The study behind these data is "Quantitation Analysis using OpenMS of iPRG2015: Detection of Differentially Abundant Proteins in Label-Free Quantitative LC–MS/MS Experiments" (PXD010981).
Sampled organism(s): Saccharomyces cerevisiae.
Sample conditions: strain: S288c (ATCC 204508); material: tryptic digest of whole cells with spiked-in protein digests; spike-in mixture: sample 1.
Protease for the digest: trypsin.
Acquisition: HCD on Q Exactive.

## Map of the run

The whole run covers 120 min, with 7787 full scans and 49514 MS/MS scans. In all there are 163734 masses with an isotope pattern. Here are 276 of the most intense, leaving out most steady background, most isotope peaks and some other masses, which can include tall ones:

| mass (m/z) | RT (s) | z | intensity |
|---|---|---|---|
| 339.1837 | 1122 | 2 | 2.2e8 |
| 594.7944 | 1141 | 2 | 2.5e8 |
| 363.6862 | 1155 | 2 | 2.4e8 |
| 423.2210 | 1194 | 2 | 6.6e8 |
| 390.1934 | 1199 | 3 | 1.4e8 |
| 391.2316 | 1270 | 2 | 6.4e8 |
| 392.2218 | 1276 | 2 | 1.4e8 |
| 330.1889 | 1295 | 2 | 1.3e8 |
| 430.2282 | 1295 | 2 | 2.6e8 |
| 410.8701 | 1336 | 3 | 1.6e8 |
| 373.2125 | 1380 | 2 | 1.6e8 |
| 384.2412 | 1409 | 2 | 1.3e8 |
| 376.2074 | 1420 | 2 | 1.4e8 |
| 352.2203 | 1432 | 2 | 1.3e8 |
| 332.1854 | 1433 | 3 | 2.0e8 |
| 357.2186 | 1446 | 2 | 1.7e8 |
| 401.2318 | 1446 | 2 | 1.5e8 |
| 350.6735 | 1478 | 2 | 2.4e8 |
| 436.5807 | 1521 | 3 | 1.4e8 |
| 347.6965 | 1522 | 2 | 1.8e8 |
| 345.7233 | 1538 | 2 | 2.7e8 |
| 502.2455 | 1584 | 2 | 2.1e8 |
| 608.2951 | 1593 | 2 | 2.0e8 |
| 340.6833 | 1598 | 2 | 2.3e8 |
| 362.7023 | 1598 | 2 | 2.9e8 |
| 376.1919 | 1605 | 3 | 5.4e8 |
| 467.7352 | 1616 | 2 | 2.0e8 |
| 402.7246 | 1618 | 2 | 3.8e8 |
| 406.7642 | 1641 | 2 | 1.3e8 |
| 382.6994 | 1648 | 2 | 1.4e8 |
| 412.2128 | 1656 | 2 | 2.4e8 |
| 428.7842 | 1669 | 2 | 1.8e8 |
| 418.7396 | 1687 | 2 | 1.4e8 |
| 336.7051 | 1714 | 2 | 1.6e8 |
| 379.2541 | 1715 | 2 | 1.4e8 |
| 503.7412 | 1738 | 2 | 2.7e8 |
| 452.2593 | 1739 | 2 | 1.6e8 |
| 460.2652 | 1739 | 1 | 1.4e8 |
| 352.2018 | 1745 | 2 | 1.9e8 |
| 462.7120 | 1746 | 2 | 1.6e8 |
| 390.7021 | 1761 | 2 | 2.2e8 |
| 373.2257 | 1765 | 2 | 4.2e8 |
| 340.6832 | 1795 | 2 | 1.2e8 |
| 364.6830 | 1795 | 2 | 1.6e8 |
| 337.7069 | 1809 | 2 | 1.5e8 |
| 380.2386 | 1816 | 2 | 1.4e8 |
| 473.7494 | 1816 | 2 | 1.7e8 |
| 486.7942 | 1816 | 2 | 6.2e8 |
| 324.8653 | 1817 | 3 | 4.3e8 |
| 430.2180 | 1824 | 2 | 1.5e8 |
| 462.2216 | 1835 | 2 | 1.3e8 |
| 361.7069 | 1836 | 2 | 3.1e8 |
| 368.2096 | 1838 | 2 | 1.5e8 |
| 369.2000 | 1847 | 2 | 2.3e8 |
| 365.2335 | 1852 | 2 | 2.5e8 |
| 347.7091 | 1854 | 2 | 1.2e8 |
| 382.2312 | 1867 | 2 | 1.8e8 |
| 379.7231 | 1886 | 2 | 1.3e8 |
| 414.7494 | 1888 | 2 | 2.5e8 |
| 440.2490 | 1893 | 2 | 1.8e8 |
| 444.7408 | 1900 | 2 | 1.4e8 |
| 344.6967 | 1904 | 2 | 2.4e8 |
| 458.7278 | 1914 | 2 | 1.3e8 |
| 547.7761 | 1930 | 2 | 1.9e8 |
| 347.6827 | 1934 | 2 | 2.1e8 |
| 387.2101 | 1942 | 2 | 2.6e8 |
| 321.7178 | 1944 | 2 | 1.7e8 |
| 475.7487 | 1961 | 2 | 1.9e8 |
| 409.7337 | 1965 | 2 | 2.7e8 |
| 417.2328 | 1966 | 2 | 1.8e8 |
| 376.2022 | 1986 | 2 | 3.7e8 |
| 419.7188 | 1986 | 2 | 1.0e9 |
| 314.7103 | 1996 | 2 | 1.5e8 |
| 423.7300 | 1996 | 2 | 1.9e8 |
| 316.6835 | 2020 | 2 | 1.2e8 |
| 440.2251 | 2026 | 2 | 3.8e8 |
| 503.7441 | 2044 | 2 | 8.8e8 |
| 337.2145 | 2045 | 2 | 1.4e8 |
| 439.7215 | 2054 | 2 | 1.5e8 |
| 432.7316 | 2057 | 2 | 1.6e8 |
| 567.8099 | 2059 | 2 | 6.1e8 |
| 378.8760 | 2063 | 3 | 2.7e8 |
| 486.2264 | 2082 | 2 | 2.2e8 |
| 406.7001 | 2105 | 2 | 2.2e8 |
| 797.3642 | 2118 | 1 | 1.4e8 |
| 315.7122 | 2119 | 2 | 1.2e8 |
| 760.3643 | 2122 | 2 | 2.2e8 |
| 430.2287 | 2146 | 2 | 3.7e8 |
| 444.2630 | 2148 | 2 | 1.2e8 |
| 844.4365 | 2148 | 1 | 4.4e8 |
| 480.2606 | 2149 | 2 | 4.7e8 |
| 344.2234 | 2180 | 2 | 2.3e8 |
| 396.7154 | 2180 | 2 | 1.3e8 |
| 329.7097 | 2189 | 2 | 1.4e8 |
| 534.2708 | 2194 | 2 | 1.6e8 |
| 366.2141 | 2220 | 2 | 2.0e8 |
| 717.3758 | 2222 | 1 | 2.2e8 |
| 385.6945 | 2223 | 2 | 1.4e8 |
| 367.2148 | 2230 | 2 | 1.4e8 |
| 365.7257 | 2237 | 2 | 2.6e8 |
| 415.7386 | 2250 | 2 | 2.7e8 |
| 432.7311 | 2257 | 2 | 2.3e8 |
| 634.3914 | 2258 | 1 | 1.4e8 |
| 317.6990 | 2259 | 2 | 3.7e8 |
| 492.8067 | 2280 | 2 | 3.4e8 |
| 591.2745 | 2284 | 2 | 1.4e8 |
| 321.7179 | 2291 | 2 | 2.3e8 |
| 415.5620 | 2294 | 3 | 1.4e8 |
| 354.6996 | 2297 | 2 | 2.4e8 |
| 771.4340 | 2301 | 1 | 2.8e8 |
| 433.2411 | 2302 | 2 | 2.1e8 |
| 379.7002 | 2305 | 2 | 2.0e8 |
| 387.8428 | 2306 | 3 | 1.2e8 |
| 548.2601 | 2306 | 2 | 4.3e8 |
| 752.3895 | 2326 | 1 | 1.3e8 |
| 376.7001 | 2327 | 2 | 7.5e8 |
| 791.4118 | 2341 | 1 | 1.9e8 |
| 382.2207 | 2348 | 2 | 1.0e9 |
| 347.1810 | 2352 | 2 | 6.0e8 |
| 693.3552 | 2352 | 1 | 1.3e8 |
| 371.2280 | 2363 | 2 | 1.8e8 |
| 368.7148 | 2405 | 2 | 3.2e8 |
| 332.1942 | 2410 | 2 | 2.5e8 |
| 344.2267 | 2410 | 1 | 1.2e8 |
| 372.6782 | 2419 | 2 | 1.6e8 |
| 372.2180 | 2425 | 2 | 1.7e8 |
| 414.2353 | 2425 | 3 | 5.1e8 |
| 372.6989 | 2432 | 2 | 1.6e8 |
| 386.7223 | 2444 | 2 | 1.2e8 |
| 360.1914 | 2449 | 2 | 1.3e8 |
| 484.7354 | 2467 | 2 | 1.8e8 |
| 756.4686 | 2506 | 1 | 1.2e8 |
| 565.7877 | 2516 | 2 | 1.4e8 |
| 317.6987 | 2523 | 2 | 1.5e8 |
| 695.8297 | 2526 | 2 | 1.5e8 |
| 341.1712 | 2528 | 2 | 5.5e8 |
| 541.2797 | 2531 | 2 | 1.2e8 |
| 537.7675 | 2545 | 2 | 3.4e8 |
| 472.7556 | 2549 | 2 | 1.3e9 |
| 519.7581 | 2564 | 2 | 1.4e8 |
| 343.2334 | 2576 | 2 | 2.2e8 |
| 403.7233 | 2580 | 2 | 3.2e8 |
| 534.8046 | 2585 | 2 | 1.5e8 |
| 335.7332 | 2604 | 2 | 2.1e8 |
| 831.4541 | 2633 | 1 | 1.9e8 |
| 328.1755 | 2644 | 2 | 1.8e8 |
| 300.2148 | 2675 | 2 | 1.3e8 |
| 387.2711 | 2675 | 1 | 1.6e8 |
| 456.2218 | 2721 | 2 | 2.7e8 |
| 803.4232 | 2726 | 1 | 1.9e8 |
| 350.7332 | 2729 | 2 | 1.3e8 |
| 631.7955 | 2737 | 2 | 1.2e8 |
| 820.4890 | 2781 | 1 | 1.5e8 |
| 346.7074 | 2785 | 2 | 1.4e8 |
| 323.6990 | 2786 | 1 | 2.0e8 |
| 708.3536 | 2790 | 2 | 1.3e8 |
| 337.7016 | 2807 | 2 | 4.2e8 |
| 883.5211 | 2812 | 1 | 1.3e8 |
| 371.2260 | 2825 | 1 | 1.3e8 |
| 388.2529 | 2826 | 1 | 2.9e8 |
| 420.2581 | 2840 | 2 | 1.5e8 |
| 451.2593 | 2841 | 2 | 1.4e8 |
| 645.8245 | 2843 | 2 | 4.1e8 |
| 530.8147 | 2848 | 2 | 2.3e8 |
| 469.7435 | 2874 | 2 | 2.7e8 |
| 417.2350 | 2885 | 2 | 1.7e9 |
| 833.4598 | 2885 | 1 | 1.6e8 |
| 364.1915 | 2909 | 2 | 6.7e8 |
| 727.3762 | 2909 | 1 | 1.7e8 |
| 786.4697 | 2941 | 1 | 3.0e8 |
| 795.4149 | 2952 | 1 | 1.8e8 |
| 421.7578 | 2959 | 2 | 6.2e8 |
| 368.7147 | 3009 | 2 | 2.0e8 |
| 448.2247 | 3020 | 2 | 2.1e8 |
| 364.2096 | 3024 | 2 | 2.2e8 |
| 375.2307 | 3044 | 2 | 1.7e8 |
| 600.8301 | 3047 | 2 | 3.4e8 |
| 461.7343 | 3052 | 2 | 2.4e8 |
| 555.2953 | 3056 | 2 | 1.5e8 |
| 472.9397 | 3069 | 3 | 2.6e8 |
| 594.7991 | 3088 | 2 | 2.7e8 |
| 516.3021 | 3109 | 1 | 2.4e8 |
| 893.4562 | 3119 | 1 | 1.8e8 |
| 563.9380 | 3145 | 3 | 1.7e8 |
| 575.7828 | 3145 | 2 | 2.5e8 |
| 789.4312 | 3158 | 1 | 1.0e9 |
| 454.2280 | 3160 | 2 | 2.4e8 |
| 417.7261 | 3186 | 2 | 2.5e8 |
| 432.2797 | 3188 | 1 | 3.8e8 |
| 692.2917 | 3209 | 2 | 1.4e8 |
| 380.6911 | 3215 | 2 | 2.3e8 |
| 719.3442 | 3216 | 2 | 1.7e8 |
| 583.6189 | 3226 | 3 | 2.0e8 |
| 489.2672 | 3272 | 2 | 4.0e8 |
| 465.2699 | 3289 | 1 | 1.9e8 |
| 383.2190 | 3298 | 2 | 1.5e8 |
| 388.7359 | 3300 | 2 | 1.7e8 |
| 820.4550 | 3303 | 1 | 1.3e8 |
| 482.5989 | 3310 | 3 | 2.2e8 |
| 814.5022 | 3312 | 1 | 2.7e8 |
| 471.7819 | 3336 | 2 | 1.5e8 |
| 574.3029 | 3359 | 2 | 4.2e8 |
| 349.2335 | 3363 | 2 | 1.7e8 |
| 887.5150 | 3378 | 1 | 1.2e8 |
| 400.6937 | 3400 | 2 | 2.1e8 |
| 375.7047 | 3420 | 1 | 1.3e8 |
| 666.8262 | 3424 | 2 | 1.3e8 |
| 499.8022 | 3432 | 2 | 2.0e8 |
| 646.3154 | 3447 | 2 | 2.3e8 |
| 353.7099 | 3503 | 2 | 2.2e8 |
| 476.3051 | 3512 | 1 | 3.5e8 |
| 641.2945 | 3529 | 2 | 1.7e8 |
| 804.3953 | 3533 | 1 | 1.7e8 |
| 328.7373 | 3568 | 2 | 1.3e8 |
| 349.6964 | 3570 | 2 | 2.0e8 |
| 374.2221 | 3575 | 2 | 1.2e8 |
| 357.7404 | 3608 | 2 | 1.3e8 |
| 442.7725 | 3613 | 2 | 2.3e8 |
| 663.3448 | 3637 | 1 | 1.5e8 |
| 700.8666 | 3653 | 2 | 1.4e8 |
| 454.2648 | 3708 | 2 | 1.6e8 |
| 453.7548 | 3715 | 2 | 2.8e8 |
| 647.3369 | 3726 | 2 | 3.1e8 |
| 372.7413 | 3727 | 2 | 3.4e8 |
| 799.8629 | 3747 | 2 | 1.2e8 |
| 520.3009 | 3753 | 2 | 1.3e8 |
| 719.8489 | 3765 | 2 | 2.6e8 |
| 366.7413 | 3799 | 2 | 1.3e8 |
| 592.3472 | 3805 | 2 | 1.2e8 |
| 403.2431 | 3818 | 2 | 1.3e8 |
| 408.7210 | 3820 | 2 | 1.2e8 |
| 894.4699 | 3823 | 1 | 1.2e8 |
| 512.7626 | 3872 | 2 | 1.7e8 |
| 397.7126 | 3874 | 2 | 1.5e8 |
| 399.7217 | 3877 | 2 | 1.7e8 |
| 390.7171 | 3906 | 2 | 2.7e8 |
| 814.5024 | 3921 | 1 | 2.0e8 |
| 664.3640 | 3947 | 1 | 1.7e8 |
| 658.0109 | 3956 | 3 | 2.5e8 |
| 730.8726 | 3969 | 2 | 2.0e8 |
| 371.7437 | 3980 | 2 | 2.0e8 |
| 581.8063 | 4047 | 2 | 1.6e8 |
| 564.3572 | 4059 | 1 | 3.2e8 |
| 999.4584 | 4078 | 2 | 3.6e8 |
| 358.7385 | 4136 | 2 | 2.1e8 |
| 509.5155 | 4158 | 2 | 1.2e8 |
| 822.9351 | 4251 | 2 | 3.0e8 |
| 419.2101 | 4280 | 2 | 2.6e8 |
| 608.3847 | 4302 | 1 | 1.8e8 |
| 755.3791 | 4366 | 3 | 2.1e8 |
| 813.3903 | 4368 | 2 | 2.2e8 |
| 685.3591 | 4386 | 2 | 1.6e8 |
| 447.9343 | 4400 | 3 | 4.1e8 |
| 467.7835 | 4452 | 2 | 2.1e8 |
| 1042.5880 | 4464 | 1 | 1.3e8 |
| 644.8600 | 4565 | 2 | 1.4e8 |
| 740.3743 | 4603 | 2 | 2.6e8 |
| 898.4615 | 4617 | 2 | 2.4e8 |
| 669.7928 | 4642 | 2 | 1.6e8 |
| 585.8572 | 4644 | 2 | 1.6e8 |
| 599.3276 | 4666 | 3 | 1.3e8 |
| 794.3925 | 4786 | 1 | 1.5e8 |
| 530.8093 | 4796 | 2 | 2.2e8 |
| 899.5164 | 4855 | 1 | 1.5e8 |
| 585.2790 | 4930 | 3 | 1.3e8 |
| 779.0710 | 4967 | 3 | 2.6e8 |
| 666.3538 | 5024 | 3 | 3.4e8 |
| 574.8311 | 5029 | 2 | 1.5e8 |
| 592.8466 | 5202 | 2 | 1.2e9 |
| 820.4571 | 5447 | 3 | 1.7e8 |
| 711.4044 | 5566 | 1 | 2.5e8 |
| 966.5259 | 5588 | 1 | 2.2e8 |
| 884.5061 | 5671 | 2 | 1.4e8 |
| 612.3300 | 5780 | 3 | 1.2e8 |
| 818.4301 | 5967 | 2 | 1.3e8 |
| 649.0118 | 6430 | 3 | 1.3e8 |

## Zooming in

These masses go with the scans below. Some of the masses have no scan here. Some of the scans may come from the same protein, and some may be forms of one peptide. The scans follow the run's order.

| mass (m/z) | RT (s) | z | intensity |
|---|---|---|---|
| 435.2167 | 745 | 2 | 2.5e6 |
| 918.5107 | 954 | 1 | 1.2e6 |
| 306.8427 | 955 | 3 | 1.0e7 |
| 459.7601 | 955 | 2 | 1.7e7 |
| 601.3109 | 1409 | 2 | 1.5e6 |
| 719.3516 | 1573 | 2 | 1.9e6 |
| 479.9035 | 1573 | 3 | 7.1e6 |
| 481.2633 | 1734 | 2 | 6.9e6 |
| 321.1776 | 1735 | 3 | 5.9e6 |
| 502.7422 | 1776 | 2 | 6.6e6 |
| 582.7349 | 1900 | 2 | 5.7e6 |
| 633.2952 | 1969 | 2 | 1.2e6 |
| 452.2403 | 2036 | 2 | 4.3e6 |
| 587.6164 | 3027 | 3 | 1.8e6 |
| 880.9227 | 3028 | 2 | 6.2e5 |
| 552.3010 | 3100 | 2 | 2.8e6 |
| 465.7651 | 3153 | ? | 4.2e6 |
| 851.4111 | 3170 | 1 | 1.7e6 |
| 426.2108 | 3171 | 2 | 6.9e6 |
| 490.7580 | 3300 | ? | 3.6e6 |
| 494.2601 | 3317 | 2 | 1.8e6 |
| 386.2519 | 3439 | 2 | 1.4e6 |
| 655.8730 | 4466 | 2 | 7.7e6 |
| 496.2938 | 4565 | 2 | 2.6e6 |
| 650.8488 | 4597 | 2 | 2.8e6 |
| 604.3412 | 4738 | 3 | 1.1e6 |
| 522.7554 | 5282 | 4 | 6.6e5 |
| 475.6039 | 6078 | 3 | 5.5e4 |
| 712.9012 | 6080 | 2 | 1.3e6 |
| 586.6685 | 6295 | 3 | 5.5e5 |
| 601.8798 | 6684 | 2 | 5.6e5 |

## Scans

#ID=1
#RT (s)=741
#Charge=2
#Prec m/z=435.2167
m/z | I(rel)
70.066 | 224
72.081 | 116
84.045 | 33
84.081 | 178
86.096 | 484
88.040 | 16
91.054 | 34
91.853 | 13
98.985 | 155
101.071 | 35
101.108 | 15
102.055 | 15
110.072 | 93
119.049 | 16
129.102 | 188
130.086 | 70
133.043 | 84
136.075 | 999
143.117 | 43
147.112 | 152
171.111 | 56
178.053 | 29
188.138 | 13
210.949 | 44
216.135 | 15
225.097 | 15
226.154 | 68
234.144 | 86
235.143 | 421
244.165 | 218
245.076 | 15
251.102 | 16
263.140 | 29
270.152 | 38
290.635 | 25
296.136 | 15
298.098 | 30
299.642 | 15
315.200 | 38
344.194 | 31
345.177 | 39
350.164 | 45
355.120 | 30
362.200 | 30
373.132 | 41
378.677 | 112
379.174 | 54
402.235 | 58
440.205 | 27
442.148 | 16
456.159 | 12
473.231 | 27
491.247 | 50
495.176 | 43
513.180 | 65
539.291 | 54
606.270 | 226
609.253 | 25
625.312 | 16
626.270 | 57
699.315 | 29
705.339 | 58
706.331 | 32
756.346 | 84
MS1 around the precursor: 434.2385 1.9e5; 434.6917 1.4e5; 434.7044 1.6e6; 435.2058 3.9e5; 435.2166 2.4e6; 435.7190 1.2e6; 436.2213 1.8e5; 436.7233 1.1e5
Marked peaks:
  70.07 immonium P
  84.08 immonium K-NH3
  86.10 immonium L/I
  101.11 immonium K
  110.07 immonium H
  129.10 y1-H2O
  130.09 y1-NH3
  133.04 immonium C(cam)
  143.12 a2
  147.11 y1
  171.11 b2
  226.15 y2-H2O
  244.17 y2
  270.15 y5 2+
  296.14 HSA internal
  315.20 y3
  350.16 y6 2+
  355.12 GC[+57.0215]H internal
  378.68 y7 2+
  402.24 y4
  442.15 GC[+57.0215]HS internal
  539.29 y5
  626.27 b6
  699.32 y6
  756.35 y7
Candidates, best first:
1) LGC[+57.0215]HSAPK (0.99)

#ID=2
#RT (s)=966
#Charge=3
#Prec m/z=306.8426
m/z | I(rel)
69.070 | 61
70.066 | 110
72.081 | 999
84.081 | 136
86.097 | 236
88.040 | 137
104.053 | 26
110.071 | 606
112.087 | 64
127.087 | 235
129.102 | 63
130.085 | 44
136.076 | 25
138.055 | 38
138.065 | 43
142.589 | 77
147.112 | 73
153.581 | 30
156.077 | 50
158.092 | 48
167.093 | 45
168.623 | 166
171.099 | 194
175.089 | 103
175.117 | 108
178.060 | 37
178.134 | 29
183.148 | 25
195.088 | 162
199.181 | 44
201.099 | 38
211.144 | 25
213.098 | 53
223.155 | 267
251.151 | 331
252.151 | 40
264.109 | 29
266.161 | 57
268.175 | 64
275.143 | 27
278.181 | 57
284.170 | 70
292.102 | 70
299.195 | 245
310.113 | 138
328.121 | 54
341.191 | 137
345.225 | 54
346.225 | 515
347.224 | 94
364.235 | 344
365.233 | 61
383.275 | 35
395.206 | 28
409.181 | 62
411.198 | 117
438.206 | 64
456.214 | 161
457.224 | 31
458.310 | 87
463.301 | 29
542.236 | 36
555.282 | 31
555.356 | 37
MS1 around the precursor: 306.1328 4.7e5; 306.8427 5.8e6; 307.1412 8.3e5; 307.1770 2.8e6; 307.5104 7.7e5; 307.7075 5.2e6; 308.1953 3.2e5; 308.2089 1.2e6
Marked peaks:
  72.08 immonium V
  84.08 immonium K-NH3
  86.10 immonium L/I
  88.04 immonium D
  110.07 immonium H
  129.10 y1-H2O
  130.09 y1-NH3
  142.59 y2 2+
  147.11 y1
  167.09 GH-CO internal
  171.10 y3 2+
  195.09 GH internal
  223.16 a2
  251.15 b2
  266.16 y2-H2O
  284.17 y2
  310.11 DGH internal
  341.19 y3
  346.23 b3-H2O
  364.24 b3
  409.18 VDGH internal
  438.21 y4-H2O
  456.21 y4
  463.30 b4
  555.28 y5
Candidates, best first:
1) HIIVDGHK (0.99)

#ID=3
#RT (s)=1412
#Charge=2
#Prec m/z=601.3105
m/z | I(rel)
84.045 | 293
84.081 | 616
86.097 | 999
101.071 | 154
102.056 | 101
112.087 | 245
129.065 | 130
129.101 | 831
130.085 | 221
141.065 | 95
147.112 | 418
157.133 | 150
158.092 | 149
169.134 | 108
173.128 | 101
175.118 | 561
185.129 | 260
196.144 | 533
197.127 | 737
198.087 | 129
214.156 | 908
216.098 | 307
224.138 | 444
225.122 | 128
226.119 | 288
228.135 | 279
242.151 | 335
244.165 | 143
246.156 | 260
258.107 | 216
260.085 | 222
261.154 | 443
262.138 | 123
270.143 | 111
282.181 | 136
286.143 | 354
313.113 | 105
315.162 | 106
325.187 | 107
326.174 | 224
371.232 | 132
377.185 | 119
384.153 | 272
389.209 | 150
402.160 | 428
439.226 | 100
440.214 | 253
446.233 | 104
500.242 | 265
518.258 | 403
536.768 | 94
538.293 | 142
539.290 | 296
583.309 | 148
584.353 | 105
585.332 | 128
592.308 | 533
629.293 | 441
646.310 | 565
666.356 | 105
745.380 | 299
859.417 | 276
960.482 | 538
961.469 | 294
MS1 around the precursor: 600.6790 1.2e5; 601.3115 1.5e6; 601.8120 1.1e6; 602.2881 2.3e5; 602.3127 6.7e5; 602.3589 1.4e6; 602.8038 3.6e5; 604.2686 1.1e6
Marked peaks:
  84.05 immonium E-H2O
  84.08 immonium K-NH3
  86.10 immonium L/I
  101.07 a1
  102.06 immonium E
  129.10 y1-H2O
  130.09 y1-NH3
  147.11 y1
  198.09 TN-H2O internal
  214.16 a2
  216.10 TN internal
  224.14 b2-H2O
  225.12 b2-NH3
  228.14 VQ internal
  242.15 b2
  258.11 QE internal
  261.15 y2
  315.16 TNV internal
  325.19 b3-H2O
  326.17 b3-NH3
  389.21 y3
  439.23 b4-H2O
  440.21 b4-NH3
  500.24 y4-H2O
  518.26 y4
  538.29 b5-H2O
  539.29 b5-NH3
  592.31 p-H2O 2+
  629.29 y5-NH3
  646.31 y5
  666.36 b6-H2O
  745.38 y6
  859.42 y7
  960.48 y8
Candidates, best first:
1) QLTNVQEQNK (0.99)

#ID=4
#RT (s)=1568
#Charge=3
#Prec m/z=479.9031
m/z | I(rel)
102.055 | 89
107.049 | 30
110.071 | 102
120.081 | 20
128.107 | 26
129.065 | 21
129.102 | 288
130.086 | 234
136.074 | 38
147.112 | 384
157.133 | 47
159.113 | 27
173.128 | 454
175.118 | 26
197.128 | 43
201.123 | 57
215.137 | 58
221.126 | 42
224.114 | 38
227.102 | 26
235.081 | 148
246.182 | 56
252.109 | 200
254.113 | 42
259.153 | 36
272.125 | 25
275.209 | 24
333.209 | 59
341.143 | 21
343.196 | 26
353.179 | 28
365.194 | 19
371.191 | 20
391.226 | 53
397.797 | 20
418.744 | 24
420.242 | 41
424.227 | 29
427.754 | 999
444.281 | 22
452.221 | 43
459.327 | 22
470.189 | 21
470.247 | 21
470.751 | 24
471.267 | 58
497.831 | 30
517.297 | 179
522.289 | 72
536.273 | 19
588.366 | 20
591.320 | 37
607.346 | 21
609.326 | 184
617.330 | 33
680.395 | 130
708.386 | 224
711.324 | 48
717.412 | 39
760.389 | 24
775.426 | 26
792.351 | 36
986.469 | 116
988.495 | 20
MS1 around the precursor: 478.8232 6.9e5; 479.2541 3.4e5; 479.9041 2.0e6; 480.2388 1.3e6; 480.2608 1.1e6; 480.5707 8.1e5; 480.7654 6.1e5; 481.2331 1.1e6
Marked peaks:
  102.06 immonium E
  110.07 immonium H
  129.10 y1-H2O
  130.09 y1-NH3
  147.11 y1
  173.13 a2
  201.12 b2
  246.18 y2
  254.11 PSS-H2O internal
  259.15 y5 2+
  272.13 PSS internal
  333.21 y3
  341.14 PEN internal
  365.19 LNH internal
  371.19 PSSV internal
  420.24 y4
  424.23 a4
  452.22 b4
  470.19 PENE internal
  517.30 y5
  760.39 y7
  792.35 b7
  986.47 y9
Candidates, best first:
1) SLNHPENEPSSVK (0.99)

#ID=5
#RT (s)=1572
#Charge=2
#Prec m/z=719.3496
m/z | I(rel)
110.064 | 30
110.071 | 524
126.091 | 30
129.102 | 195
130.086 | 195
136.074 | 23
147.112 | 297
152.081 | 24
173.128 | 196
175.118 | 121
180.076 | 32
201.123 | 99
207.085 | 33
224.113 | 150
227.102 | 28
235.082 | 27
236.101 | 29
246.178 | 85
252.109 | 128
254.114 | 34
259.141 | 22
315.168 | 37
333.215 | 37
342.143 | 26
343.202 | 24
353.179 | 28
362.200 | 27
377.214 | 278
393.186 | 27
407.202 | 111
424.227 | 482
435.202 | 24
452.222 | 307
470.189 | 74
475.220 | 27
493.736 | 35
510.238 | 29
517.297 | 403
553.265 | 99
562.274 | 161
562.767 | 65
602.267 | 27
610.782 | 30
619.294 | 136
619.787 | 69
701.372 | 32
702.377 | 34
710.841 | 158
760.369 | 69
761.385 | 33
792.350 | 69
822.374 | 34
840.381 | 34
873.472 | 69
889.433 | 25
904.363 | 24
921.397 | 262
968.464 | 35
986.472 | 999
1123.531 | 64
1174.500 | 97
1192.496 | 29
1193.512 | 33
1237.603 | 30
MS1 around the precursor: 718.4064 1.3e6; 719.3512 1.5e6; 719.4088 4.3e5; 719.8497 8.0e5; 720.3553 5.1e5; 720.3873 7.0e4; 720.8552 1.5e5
The same neutral mass as scan 4, in a different charge state and at about the same time. Recurring here: that scan's b2, b4, b7, y1, y2, y3, y5 and y9.
Marked peaks:
  110.07 immonium H
  129.10 y1-H2O
  130.09 y1-NH3
  147.11 y1
  173.13 a2
  201.12 b2
  224.11 NH-CO internal
  227.10 PE internal
  246.18 y2
  252.11 NH internal
  315.17 b3
  333.22 y3
  424.23 a4
  435.20 b4-NH3
  452.22 b4
  470.19 PENE internal
  493.74 y9 2+
  517.30 y5
  553.27 y10-H2O 2+
  562.27 y10 2+
  610.78 y11-NH3 2+
  619.29 y11 2+
  710.84 p-NH3 2+
  760.37 y7
  792.35 b7
  889.43 y8
  904.36 b8-NH3
  921.40 b8
  968.46 y9-H2O
  986.47 y9
  1123.53 y10
  1174.50 b11-H2O
  1237.60 y11
Candidates, best first:
1) SLNHPENEPSSVK (0.99)

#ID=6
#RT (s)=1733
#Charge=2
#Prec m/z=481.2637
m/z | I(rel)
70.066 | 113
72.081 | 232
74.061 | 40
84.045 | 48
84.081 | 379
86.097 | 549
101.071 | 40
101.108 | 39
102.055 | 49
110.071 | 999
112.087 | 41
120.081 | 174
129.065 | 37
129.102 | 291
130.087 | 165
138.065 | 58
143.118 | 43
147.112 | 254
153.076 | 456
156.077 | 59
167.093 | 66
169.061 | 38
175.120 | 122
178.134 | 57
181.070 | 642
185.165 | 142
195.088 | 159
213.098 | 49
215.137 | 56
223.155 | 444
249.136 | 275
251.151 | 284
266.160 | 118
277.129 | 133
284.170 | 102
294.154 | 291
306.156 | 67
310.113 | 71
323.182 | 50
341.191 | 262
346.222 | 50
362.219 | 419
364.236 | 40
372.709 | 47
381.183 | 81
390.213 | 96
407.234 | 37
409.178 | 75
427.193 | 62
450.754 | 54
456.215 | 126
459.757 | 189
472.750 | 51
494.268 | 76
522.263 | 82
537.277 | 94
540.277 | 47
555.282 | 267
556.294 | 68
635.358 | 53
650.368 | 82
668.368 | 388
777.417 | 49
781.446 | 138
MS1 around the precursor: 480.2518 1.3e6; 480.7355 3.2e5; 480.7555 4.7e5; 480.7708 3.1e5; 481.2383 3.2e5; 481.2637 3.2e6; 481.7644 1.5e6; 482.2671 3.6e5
Compared with scan 2, the neutral mass is about 43.01 Da heavier. The peaks in common include that scan's y1, y2, y3, y4 and y5. Shifted by that mass: scan 2's b2 to 294.15, b3 to 407.23.
Marked peaks:
  72.08 immonium V
  84.08 immonium K-NH3
  86.10 immonium L/I
  101.11 immonium K
  110.07 immonium H
  129.10 y1-H2O
  130.09 y1-NH3
  147.11 y1
  153.08 a1
  167.09 GH-CO internal
  181.07 b1
  195.09 GH internal
  266.16 a2
  284.17 y2
  294.15 b2
  310.11 DGH internal
  323.18 y3-H2O
  341.19 y3
  407.23 b3
  409.18 VDGH internal
  456.22 y4
  472.75 p-NH3 2+
  537.28 y5-H2O
  555.28 y5
  668.37 y6
  781.45 y7
Candidates, best first:
1) [+43.0058]-HIIVDGHK (0.90)

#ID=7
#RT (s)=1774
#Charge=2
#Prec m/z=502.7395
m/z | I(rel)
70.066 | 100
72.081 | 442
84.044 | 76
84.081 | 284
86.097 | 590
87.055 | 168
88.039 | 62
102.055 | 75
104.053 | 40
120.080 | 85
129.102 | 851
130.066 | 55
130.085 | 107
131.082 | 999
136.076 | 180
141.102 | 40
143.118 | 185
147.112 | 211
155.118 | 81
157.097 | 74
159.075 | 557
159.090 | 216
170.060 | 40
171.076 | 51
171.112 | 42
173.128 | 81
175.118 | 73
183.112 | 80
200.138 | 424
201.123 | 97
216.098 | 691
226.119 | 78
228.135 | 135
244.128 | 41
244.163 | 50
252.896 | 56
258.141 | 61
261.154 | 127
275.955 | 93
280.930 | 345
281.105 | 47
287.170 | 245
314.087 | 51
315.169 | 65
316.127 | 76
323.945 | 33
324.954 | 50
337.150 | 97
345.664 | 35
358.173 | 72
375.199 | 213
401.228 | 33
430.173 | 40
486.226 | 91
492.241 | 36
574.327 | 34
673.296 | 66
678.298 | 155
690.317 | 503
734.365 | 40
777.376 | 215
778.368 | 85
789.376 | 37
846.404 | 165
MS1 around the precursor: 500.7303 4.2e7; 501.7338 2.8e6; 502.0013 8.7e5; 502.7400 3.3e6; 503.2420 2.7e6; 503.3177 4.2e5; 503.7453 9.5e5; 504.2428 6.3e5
Marked peaks:
  72.08 immonium V
  84.04 immonium E-H2O
  84.08 immonium K-NH3
  87.06 immonium N
  102.06 immonium E
  129.10 y1-H2O
  130.09 y1-NH3
  131.08 a2
  147.11 y1
  157.10 GV internal
  159.08 b2
  159.09 immonium W
  216.10 b3
  228.14 AGV internal
  244.13 y2-NH3
  261.15 y2
  287.17 a4
  315.17 b4
  316.13 WE internal
  337.15 y5-NH3 2+
  345.66 y5 2+
  358.17 y3-NH3
  375.20 y3
  430.17 WEN internal
  486.23 y4-H2O
  673.30 y5-NH3
  690.32 y5
  789.38 y6
  846.40 y7
Candidates, best first:
1) SAGVWENNK (0.90)

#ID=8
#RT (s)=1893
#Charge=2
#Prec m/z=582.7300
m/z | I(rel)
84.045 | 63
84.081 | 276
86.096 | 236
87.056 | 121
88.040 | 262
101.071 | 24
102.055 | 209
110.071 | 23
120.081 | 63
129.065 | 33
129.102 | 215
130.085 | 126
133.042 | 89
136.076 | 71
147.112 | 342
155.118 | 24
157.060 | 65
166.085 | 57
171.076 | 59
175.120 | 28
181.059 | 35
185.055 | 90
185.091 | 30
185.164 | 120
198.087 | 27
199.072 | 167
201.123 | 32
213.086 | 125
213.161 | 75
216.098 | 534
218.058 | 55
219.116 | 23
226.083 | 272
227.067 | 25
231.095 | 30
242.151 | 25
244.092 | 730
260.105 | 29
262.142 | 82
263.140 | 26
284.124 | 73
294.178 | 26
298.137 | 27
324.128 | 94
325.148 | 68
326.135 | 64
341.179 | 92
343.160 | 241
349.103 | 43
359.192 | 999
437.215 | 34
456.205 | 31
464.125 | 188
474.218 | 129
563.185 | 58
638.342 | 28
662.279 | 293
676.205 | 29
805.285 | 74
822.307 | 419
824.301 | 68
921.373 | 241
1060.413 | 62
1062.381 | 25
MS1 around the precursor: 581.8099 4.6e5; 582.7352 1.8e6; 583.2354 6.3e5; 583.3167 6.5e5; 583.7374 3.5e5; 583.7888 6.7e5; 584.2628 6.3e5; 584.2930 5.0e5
Marked peaks:
  84.05 immonium E-H2O
  84.08 immonium K-NH3
  87.06 a1
  88.04 immonium D
  102.06 immonium E
  129.10 y1-H2O
  130.09 y1-NH3
  133.04 immonium C(cam)
  147.11 y1
  185.09 DP-CO internal
  213.09 DP internal
  216.10 a2
  218.06 C[+57.0215]G internal
  226.08 b2-H2O
  227.07 b2-NH3
  244.09 b2
  260.11 VC[+57.0215] internal
  262.14 y2
  325.15 b3-H2O
  326.14 b3-NH3
  341.18 y3-H2O
  343.16 b3
  359.19 y3
  456.21 y4-H2O
  464.13 C[+57.0215]GMD internal
  474.22 y4
  662.28 y6
  805.29 y7-NH3
  822.31 y7
  921.37 y8
Candidates, best first:
1) NEVC[+57.0215]GMDPDK (0.99)

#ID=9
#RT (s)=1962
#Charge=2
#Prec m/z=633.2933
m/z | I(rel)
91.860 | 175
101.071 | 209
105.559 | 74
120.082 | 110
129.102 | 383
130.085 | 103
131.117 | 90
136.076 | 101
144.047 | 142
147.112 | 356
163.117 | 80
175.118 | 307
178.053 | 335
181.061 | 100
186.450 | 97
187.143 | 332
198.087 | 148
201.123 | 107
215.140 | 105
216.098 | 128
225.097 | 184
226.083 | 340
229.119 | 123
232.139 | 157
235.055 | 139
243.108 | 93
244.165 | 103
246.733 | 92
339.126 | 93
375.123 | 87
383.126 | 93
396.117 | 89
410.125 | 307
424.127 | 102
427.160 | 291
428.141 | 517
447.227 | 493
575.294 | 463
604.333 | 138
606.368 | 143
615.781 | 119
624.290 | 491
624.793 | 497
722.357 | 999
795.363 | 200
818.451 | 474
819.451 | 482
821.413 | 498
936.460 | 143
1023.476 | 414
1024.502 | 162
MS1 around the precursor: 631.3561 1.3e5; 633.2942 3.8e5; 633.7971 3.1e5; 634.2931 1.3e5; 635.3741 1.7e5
Marked peaks:
  101.07 a1
  120.08 immonium F
  175.12 y1
  198.09 QS-H2O internal
  216.10 QS internal
  225.10 b2-H2O
  226.08 b2-NH3
  232.14 y2
  243.11 b2
  427.16 b4-H2O
  428.14 b4-NH3
  447.23 y4
  575.29 y5
  624.29 p-H2O 2+
  624.79 p-H2O 2+ 13C
  722.36 y6
  821.41 y7
  936.46 y8
  1023.48 y9
Candidates, best first:
1) QNSDVFQSQGR (0.99)

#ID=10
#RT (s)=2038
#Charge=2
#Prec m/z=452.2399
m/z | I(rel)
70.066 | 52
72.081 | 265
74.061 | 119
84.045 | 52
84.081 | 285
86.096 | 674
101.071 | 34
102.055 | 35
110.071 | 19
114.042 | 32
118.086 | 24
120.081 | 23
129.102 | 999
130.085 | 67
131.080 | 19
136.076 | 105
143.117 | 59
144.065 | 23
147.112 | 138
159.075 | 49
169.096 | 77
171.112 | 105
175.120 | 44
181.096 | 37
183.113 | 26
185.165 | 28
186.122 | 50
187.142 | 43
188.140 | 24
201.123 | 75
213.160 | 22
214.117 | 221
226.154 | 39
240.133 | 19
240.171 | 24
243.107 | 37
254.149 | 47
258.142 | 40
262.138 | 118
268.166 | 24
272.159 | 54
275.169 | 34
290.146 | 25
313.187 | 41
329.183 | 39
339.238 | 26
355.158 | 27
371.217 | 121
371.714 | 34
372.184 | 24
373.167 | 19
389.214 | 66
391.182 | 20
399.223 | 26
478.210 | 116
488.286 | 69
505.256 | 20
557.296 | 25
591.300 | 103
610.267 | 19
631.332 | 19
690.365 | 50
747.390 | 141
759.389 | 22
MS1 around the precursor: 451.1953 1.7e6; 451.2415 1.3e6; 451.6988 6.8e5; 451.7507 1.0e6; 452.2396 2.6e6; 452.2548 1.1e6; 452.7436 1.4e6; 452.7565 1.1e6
Marked peaks:
  72.08 immonium V
  84.05 immonium E-H2O
  84.08 immonium K-NH3
  86.10 immonium L/I
  102.06 immonium E
  129.10 a1
  130.09 y1-NH3
  147.11 y1
  183.11 LS-H2O internal
  185.17 VL-CO internal
  186.12 a2
  201.12 LS internal
  213.16 VL internal
  214.12 b2
  262.14 y2
  313.19 b3
  373.17 y3-H2O
  391.18 y3
  478.21 y4
  591.30 y5
  690.37 y6
  747.39 y7
Candidates, best first:
1) [+57.0215]-VGVLSEDK (0.85)

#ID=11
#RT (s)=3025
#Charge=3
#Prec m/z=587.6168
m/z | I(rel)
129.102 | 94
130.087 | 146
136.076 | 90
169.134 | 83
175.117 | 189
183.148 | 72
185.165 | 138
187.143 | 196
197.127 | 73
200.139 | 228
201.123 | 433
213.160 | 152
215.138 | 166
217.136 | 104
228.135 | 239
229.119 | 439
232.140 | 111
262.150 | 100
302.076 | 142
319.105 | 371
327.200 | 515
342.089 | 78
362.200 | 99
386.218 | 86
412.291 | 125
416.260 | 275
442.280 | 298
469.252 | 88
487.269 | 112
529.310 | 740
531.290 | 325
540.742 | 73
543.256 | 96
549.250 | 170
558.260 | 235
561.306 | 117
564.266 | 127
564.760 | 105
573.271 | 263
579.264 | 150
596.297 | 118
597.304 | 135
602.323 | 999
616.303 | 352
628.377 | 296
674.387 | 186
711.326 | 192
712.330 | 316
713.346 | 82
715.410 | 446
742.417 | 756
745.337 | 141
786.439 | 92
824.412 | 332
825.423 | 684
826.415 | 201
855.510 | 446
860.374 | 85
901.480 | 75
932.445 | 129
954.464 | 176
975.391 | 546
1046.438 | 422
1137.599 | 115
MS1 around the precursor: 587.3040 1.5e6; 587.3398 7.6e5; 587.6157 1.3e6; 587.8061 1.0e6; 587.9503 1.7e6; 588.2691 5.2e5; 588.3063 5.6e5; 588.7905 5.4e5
Marked peaks:
  175.12 y1
  386.22 b4
  416.26 y3
  469.25 b5-H2O
  487.27 b5
  531.29 y4
  564.27 y10-H2O 2+
  564.76 y10-NH3 2+
  573.27 y10 2+
  602.32 y5
  616.30 b6
  715.41 y6
  745.34 b7
  786.44 y7
  860.37 b8
  901.48 y8
  975.39 b9
  1046.44 b10
Candidates, best first:
1) RGATTEEDDALADQLR (0.99)

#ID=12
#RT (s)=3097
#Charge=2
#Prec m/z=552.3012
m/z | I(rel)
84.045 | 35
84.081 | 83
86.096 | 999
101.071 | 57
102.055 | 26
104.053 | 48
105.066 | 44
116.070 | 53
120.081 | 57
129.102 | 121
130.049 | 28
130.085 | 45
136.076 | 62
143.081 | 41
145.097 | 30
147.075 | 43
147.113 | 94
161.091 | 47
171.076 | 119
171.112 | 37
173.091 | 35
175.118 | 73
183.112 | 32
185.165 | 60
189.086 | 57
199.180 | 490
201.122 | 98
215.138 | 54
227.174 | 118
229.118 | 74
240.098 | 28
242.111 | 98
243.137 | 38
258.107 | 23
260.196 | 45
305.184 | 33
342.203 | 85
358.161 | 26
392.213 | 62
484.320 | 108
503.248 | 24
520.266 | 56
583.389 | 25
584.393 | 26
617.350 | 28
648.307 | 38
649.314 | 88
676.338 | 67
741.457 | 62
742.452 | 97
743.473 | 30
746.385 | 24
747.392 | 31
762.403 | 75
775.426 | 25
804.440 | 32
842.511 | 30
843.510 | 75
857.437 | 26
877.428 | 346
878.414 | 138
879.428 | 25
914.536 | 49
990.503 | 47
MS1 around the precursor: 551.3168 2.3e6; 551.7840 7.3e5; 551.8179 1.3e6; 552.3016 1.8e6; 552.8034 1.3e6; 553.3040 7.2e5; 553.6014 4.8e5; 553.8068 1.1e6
Marked peaks:
  84.05 immonium E-H2O
  84.08 immonium K-NH3
  86.10 immonium L/I
  101.07 immonium Q
  102.06 immonium E
  129.10 y1-H2O
  130.09 y1-NH3
  147.11 y1
  199.18 a2
  201.12 y2-NH3
  227.17 b2
  229.12 LD internal
  240.10 EQ-H2O internal
  258.11 EQ internal
  305.18 y3
  342.20 b3
  358.16 DLE internal
  392.21 y4
  503.25 y5-NH3
  520.27 y5
  649.31 y6
  762.40 y7
  877.43 y8
  990.50 y9
Candidates, best first:
1) LLDLEQSSAK (0.99)

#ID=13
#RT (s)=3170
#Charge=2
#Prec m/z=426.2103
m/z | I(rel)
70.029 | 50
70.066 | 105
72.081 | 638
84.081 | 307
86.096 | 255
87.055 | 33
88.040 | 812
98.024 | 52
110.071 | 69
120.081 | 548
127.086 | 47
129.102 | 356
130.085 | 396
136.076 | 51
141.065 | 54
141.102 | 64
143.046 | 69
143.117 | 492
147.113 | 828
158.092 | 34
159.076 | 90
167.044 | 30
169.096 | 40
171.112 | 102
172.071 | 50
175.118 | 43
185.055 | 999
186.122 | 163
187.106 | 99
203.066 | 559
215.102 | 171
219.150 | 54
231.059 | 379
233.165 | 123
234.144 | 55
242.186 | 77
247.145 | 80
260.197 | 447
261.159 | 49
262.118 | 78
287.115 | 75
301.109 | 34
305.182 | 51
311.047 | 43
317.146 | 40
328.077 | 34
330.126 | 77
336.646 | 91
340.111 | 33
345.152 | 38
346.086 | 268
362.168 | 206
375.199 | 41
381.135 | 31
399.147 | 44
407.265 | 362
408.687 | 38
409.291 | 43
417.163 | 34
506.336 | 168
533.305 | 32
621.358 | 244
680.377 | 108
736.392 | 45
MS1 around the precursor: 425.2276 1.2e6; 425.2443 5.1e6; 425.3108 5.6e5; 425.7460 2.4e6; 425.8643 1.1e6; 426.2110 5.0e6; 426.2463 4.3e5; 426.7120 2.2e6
Marked peaks:
  72.08 immonium V
  84.08 immonium K-NH3
  86.10 immonium L/I
  88.04 a1
  120.08 immonium F
  129.10 y1-H2O
  130.09 y1-NH3
  147.11 y1
  187.11 DV-CO internal
  203.07 a2
  215.10 DV internal
  219.15 VF-CO internal
  231.06 b2
  233.17 FL-CO internal
  242.19 y2-H2O
  247.15 VF internal
  260.20 y2
  261.16 FL internal
  328.08 b3-H2O
  330.13 DDV internal
  346.09 b3
  362.17 DVF internal
  407.27 y3
  506.34 y4
  621.36 y5
  736.39 y6
Candidates, best first:
1) DDDVFLK (0.99)

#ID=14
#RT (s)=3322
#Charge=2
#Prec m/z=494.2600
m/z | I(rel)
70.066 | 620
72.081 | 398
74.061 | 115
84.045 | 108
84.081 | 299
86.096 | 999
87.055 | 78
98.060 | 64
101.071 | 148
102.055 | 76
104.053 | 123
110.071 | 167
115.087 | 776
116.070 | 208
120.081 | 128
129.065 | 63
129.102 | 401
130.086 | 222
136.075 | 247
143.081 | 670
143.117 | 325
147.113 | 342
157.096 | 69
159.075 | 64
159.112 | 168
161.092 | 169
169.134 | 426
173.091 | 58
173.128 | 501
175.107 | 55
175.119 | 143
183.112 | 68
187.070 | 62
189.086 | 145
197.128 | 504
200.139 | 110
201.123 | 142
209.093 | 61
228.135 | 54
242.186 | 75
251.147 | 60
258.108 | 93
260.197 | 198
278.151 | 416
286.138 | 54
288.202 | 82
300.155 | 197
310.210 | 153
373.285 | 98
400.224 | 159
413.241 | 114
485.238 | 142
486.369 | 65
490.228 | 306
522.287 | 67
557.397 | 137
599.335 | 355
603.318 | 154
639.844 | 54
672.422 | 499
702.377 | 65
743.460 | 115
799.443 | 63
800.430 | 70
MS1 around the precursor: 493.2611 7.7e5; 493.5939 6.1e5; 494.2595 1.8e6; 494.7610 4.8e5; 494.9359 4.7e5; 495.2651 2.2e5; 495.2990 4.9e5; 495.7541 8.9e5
Marked peaks:
  70.07 immonium P
  72.08 immonium V
  74.06 immonium T
  84.08 immonium K-NH3
  86.10 immonium L/I
  104.05 immonium M
  129.10 y1-H2O
  130.09 y1-NH3
  147.11 y1
  161.09 a2
  189.09 b2
  278.15 y2
  286.14 b3
  310.21 PVI internal
  400.22 y7 2+
  490.23 y4
  522.29 PVIPD internal
  603.32 y5
  702.38 y6
  799.44 y7
Candidates, best first:
1) STPVIPDMK (0.99)

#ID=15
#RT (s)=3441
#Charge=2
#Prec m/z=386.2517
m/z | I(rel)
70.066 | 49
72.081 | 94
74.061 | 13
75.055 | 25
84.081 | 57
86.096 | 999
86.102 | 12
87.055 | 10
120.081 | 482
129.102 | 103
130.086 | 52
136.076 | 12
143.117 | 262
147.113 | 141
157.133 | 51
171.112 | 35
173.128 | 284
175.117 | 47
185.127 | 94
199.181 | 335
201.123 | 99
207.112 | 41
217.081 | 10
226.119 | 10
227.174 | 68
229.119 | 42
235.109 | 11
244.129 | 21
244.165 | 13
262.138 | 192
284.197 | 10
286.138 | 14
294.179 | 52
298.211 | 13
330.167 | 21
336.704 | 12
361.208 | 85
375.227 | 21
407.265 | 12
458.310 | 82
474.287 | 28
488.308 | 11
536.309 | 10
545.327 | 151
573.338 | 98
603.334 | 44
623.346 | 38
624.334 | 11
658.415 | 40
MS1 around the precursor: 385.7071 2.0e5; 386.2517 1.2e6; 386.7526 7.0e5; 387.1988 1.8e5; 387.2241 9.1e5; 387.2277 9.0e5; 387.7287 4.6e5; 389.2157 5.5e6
Marked peaks:
  72.08 immonium V
  84.08 immonium K-NH3
  86.10 immonium L/I
  129.10 y1-H2O
  130.09 y1-NH3
  147.11 y1
  157.13 LA-CO internal
  185.13 LA internal
  199.18 a2
  227.17 b2
  244.13 y2-H2O
  262.14 y2
  284.20 ALV internal
  298.21 b3
  361.21 y3
  474.29 y4
  545.33 y5
  658.42 y6
Candidates, best first:
1) LLALVDK (0.99)

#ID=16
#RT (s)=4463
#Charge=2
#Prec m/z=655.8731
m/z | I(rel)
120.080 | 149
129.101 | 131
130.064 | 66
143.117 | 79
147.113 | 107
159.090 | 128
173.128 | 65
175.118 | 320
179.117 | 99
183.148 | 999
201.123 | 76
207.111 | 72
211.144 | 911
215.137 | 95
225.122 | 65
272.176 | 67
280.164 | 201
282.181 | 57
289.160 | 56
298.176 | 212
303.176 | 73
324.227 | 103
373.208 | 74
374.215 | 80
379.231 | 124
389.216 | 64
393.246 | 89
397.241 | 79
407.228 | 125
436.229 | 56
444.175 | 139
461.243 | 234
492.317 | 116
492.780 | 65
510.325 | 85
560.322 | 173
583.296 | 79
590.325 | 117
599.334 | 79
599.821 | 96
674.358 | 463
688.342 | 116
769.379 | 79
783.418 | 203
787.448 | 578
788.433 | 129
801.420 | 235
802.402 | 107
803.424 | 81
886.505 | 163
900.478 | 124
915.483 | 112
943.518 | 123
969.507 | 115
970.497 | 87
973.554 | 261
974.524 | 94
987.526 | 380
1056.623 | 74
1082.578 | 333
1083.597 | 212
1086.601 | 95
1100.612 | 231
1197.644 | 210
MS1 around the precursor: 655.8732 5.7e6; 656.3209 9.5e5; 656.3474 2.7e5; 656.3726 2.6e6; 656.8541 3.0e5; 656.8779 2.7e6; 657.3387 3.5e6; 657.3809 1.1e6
Marked peaks:
  175.12 y1
  183.15 a2
  211.14 b2
  289.16 y2
  324.23 b3
  590.33 y10-H2O 2+
  599.33 y10 2+
  969.51 y8-H2O
  970.50 y8-NH3
  987.53 y8
  1083.60 y9-NH3
  1100.61 y9
Candidates, best first:
1) LPLPLIVEM[+15.9949]NR (0.45)

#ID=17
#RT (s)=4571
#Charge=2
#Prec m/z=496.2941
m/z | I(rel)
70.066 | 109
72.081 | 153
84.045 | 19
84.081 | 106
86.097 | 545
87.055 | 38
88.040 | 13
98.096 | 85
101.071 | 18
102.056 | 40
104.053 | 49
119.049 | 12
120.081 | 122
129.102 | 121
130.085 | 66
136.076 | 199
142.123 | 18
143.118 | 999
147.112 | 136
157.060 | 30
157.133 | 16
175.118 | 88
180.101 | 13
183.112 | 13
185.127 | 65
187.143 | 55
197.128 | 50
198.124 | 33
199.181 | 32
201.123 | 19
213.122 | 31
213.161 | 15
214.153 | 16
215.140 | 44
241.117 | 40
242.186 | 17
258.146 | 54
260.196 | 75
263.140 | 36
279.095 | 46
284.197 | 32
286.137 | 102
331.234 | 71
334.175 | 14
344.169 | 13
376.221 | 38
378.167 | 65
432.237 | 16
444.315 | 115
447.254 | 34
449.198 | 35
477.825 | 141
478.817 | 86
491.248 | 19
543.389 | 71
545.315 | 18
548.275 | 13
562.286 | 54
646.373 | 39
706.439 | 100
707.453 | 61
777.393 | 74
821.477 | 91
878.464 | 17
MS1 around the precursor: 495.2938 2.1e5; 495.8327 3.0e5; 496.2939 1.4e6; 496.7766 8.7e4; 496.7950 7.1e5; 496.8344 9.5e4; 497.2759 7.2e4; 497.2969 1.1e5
Marked peaks:
  72.08 immonium V
  84.08 immonium K-NH3
  86.10 immonium L/I
  88.04 immonium D
  129.10 y1-H2O
  130.09 y1-NH3
  136.08 immonium Y
  143.12 a1
  147.11 y1
  157.13 LA-CO internal
  185.13 LA internal
  213.16 VL internal
  214.15 y4-NH3 2+
  242.19 y2-H2O
  258.15 a2
  260.20 y2
  263.14 YV internal
  279.10 DY internal
  284.20 VLA internal
  286.14 b2
  331.23 y3
  376.22 YVL internal
  378.17 DYV internal
  444.32 y4
  449.20 b3
  491.25 DYVL internal
  543.39 y5
  548.28 b4
  706.44 y6
  821.48 y7
Candidates, best first:
1) [+57.0215]-LDYVLALK (0.90)

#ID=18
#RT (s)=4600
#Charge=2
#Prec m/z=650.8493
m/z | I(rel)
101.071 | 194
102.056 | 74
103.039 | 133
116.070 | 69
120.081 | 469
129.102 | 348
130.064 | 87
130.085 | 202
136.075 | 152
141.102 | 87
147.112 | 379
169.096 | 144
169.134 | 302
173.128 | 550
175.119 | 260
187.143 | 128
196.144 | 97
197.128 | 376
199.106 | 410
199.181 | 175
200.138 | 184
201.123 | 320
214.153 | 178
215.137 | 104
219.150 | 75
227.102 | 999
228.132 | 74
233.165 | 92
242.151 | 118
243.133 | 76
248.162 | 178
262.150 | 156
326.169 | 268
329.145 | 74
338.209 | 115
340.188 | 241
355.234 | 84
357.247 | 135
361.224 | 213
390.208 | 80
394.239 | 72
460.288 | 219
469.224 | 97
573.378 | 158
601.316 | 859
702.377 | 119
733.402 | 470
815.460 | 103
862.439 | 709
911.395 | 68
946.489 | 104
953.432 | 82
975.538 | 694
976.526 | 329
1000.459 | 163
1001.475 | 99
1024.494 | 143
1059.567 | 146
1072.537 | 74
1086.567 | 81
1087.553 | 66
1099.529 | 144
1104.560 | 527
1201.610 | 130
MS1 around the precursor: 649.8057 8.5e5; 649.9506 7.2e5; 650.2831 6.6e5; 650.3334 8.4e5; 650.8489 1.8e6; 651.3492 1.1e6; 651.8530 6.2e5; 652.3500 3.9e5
Marked peaks:
  102.06 immonium E
  169.13 a2
  175.12 y1
  197.13 b2
  262.15 y2
  326.17 b3
  340.19 PEI internal
  361.22 y3
  460.29 y4
  573.38 y5
  601.32 y10 2+
  733.40 y6
  862.44 y7
  975.54 y8
  1086.57 y9-H2O
  1087.55 y9-NH3
  1104.56 y9
  1201.61 y10
Candidates, best first:
1) VPEIEC[+57.0215]LVVSR (0.99)

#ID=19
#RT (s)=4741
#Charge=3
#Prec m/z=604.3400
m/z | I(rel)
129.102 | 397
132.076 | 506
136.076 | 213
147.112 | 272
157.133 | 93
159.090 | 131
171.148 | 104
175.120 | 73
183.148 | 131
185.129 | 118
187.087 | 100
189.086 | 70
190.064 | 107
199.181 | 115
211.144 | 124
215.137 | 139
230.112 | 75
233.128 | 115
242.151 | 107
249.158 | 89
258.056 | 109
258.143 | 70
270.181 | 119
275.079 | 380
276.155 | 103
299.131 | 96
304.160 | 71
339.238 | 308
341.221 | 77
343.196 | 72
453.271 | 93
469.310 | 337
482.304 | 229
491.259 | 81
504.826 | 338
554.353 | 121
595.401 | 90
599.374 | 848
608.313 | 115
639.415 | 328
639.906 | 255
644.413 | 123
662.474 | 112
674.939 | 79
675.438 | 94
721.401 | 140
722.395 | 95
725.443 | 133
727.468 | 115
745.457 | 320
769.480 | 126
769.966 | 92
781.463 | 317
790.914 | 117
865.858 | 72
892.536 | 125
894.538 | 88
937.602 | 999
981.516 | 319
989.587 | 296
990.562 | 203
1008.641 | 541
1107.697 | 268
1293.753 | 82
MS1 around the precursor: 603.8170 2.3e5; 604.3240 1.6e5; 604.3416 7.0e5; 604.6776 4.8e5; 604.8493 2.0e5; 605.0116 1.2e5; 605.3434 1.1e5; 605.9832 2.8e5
Marked peaks:
  129.10 y1-H2O
  147.11 y1
  183.15 PL-CO internal
  189.09 ST internal
  211.14 PL internal
  230.11 TAG internal
  242.15 AGL internal
  258.06 b2-NH3
  258.14 y2-H2O
  270.18 GLV internal
  275.08 b2
  276.16 y2
  339.24 PLK internal
  343.20 TAGL internal
  453.27 PLIE internal
  469.31 y8 2+
  504.83 y9 2+
  554.35 y10 2+
  599.37 y5
  639.42 y12 2+
  674.94 y13 2+
  675.44 y13 2+ 13C
  725.44 y14 2+
  727.47 y6
  937.60 y8
  1008.64 y9
  1107.70 y10
Candidates, best first:
1) NC[+57.0215]STAGLVAPLKPLIEK (0.99)

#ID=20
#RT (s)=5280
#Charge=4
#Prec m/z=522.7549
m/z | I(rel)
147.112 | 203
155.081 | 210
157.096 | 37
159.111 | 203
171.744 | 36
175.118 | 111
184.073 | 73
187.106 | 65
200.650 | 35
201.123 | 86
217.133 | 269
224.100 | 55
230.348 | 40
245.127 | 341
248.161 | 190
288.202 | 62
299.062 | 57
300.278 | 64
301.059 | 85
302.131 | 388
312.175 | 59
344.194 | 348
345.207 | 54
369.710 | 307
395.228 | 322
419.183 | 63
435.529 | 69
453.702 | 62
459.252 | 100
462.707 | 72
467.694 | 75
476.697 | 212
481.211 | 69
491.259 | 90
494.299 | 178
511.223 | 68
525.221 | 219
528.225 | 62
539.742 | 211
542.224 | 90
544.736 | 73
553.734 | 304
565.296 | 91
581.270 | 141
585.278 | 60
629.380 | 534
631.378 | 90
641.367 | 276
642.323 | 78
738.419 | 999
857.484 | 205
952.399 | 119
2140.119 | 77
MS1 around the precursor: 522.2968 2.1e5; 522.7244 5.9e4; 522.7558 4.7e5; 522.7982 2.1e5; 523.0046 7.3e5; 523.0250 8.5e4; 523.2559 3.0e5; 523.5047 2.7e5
Marked peaks:
  147.11 y1
  155.08 b2
  224.10 b3-H2O
  248.16 y2
  344.19 PFV internal
  369.71 y6 2+
  395.23 y3
  494.30 y4
  544.74 b11-H2O 2+
  553.73 b11 2+
  641.37 y5
  738.42 y6
Candidates, best first:
1) GPSSDSMHLGHMIPFVFTK (0.90)

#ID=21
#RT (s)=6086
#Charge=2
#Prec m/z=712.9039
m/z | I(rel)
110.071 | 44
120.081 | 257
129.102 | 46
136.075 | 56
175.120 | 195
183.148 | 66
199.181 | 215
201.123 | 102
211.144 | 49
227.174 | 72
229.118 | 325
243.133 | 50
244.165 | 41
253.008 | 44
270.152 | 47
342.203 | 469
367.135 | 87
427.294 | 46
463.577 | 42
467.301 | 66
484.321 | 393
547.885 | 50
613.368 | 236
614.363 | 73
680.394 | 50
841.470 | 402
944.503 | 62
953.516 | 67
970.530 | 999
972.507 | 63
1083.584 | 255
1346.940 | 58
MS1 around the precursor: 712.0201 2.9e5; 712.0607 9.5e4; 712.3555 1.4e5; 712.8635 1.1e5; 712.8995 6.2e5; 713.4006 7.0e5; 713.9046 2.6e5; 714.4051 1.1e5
Marked peaks:
  175.12 y1
  183.15 PL-CO internal
  199.18 LI-CO internal
  201.12 a2
  211.14 PL internal
  227.17 LI internal
  229.12 b2
  243.13 IE internal
  342.20 b3
  467.30 y4-NH3
  484.32 y4
  613.37 y5
  841.47 y7
  970.53 y8
  1083.58 y9
Candidates, best first:
1) LDLIEEVEPLVR (0.99)

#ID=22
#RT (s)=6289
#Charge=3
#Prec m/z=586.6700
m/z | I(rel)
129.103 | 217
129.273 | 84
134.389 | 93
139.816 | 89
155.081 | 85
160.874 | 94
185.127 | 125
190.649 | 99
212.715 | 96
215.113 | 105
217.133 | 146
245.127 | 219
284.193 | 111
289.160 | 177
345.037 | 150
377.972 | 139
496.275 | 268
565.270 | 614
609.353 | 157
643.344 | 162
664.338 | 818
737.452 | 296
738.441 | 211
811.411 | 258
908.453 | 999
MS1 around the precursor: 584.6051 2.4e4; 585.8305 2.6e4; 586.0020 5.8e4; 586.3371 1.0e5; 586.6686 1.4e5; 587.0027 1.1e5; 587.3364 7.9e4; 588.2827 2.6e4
Marked peaks:
  155.08 PG internal
  217.13 PF-CO internal
  245.13 PF internal
  289.16 y2
  496.28 PGLVE internal
  565.27 y4
  609.35 PGLVEL internal
  664.34 y5
  737.45 b7
  811.41 y6
  908.45 y7
Candidates, best first:
1) KIPGLVELPFVFENR (0.90)

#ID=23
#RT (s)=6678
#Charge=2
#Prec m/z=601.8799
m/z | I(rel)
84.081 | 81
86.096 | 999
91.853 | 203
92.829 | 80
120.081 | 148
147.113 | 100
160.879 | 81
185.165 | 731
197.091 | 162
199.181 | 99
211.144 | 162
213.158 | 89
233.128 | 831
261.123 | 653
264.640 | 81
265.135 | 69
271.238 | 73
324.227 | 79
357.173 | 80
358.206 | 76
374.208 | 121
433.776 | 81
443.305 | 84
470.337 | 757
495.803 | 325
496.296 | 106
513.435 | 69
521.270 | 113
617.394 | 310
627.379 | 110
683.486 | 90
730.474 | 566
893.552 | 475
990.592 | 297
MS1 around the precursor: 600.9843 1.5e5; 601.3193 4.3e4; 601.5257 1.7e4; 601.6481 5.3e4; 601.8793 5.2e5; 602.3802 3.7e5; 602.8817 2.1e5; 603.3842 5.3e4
Marked peaks:
  84.08 immonium K-NH3
  86.10 immonium L/I
  120.08 immonium F
  147.11 y1
  185.17 a2
  211.14 IP internal
  213.16 b2
  233.13 PY-CO internal
  261.12 PY internal
  324.23 PLL internal
  374.21 IPY internal
  470.34 y4
  495.80 y8 2+
  521.27 PYIF internal
  617.39 y5
  730.47 y6
  893.55 y7
  990.59 y8
Candidates, best first:
1) VIPYIFPLLK (0.99)

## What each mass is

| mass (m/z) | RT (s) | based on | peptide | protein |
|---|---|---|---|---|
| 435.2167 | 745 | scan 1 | LGC[+57.0215]HSAPK | HOM2 |
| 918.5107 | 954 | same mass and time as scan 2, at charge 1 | HIIVDGHK | TDH2 |
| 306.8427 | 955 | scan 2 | HIIVDGHK | TDH2 |
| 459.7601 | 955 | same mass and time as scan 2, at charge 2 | HIIVDGHK | TDH2 |
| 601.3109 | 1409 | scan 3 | QLTNVQEQNK | COY1 |
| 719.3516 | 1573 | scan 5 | SLNHPENEPSSVK | CCS1 |
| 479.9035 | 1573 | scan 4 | SLNHPENEPSSVK | CCS1 |
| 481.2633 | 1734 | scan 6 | [+43.0058]-HIIVDGHK | TDH2 |
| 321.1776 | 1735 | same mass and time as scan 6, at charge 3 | [+43.0058]-HIIVDGHK | TDH2 |
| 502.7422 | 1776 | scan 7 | SAGVWENNK | CCS1 |
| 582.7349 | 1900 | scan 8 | NEVC[+57.0215]GMDPDK | CCT6 |
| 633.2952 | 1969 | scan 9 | QNSDVFQSQGR | MCM4 |
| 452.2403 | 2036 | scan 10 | [+57.0215]-VGVLSEDK | RPS9A (or a close relative) |
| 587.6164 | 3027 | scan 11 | RGATTEEDDALADQLR | TRP2 |
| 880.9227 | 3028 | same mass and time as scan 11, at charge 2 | RGATTEEDDALADQLR | TRP2 |
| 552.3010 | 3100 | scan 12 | LLDLEQSSAK | COY1 |
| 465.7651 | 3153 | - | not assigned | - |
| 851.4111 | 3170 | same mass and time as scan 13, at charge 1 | DDDVFLK | WRS1 |
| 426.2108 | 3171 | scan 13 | DDDVFLK | WRS1 |
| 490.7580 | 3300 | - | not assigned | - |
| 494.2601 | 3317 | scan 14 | STPVIPDMK | MCM4 |
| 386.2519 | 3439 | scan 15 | LLALVDK | PUF4 |
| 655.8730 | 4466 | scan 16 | LPLPLIVEM[+15.9949]NR (only a guess) | SCT1, if the peptide is right |
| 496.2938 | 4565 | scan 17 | [+57.0215]-LDYVLALK | RPS9A (or a close relative) |
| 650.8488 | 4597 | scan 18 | VPEIEC[+57.0215]LVVSR | CAB4 |
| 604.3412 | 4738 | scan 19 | NC[+57.0215]STAGLVAPLKPLIEK | HOM2 |
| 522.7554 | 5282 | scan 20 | GPSSDSMHLGHMIPFVFTK | WRS1 |
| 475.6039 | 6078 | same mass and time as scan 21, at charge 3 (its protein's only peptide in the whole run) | LDLIEEVEPLVR | SPC19 (rests on one peptide) |
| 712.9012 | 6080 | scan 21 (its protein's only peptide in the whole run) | LDLIEEVEPLVR | SPC19 (rests on one peptide) |
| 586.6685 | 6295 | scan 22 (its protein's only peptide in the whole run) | KIPGLVELPFVFENR | BCH2 (rests on one peptide) |
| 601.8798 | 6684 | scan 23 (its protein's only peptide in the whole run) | VIPYIFPLLK | YNL320W (rests on one peptide) |

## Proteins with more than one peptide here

- Scans 1 and 19: 2 peptides of Aspartate-semialdehyde dehydrogenase (HOM2, P13663). These scans cover residues 155-171 and 289-296 of its 365 residues.
- Scans 3 and 12: 2 peptides of Protein CASP (COY1, P34237). These scans cover residues 147-156 and 190-199 of its 679 residues.
- Scans 4, 5 and 7: 2 peptides of Superoxide dismutase 1 copper chaperone (CCS1, P40202). These scans cover residues 195-207 and 218-226 of its 249 residues.
- Scans 9 and 14: 2 peptides of DNA replication licensing factor MCM4 (MCM4, P30665). These scans cover residues 80-90 and 335-343 of its 933 residues.
- Scans 10 and 17: 2 peptides of Small ribosomal subunit protein uS4A (RPS9A, O13516). These scans cover residues 83-90 and 93-100 of its 197 residues. Each could also come from a close relative.
- Scans 13 and 20: 2 peptides of Tryptophan--tRNA ligase, cytoplasmic (WRS1, Q12109). These scans cover residues 110-128 and 354-360 of its 432 residues.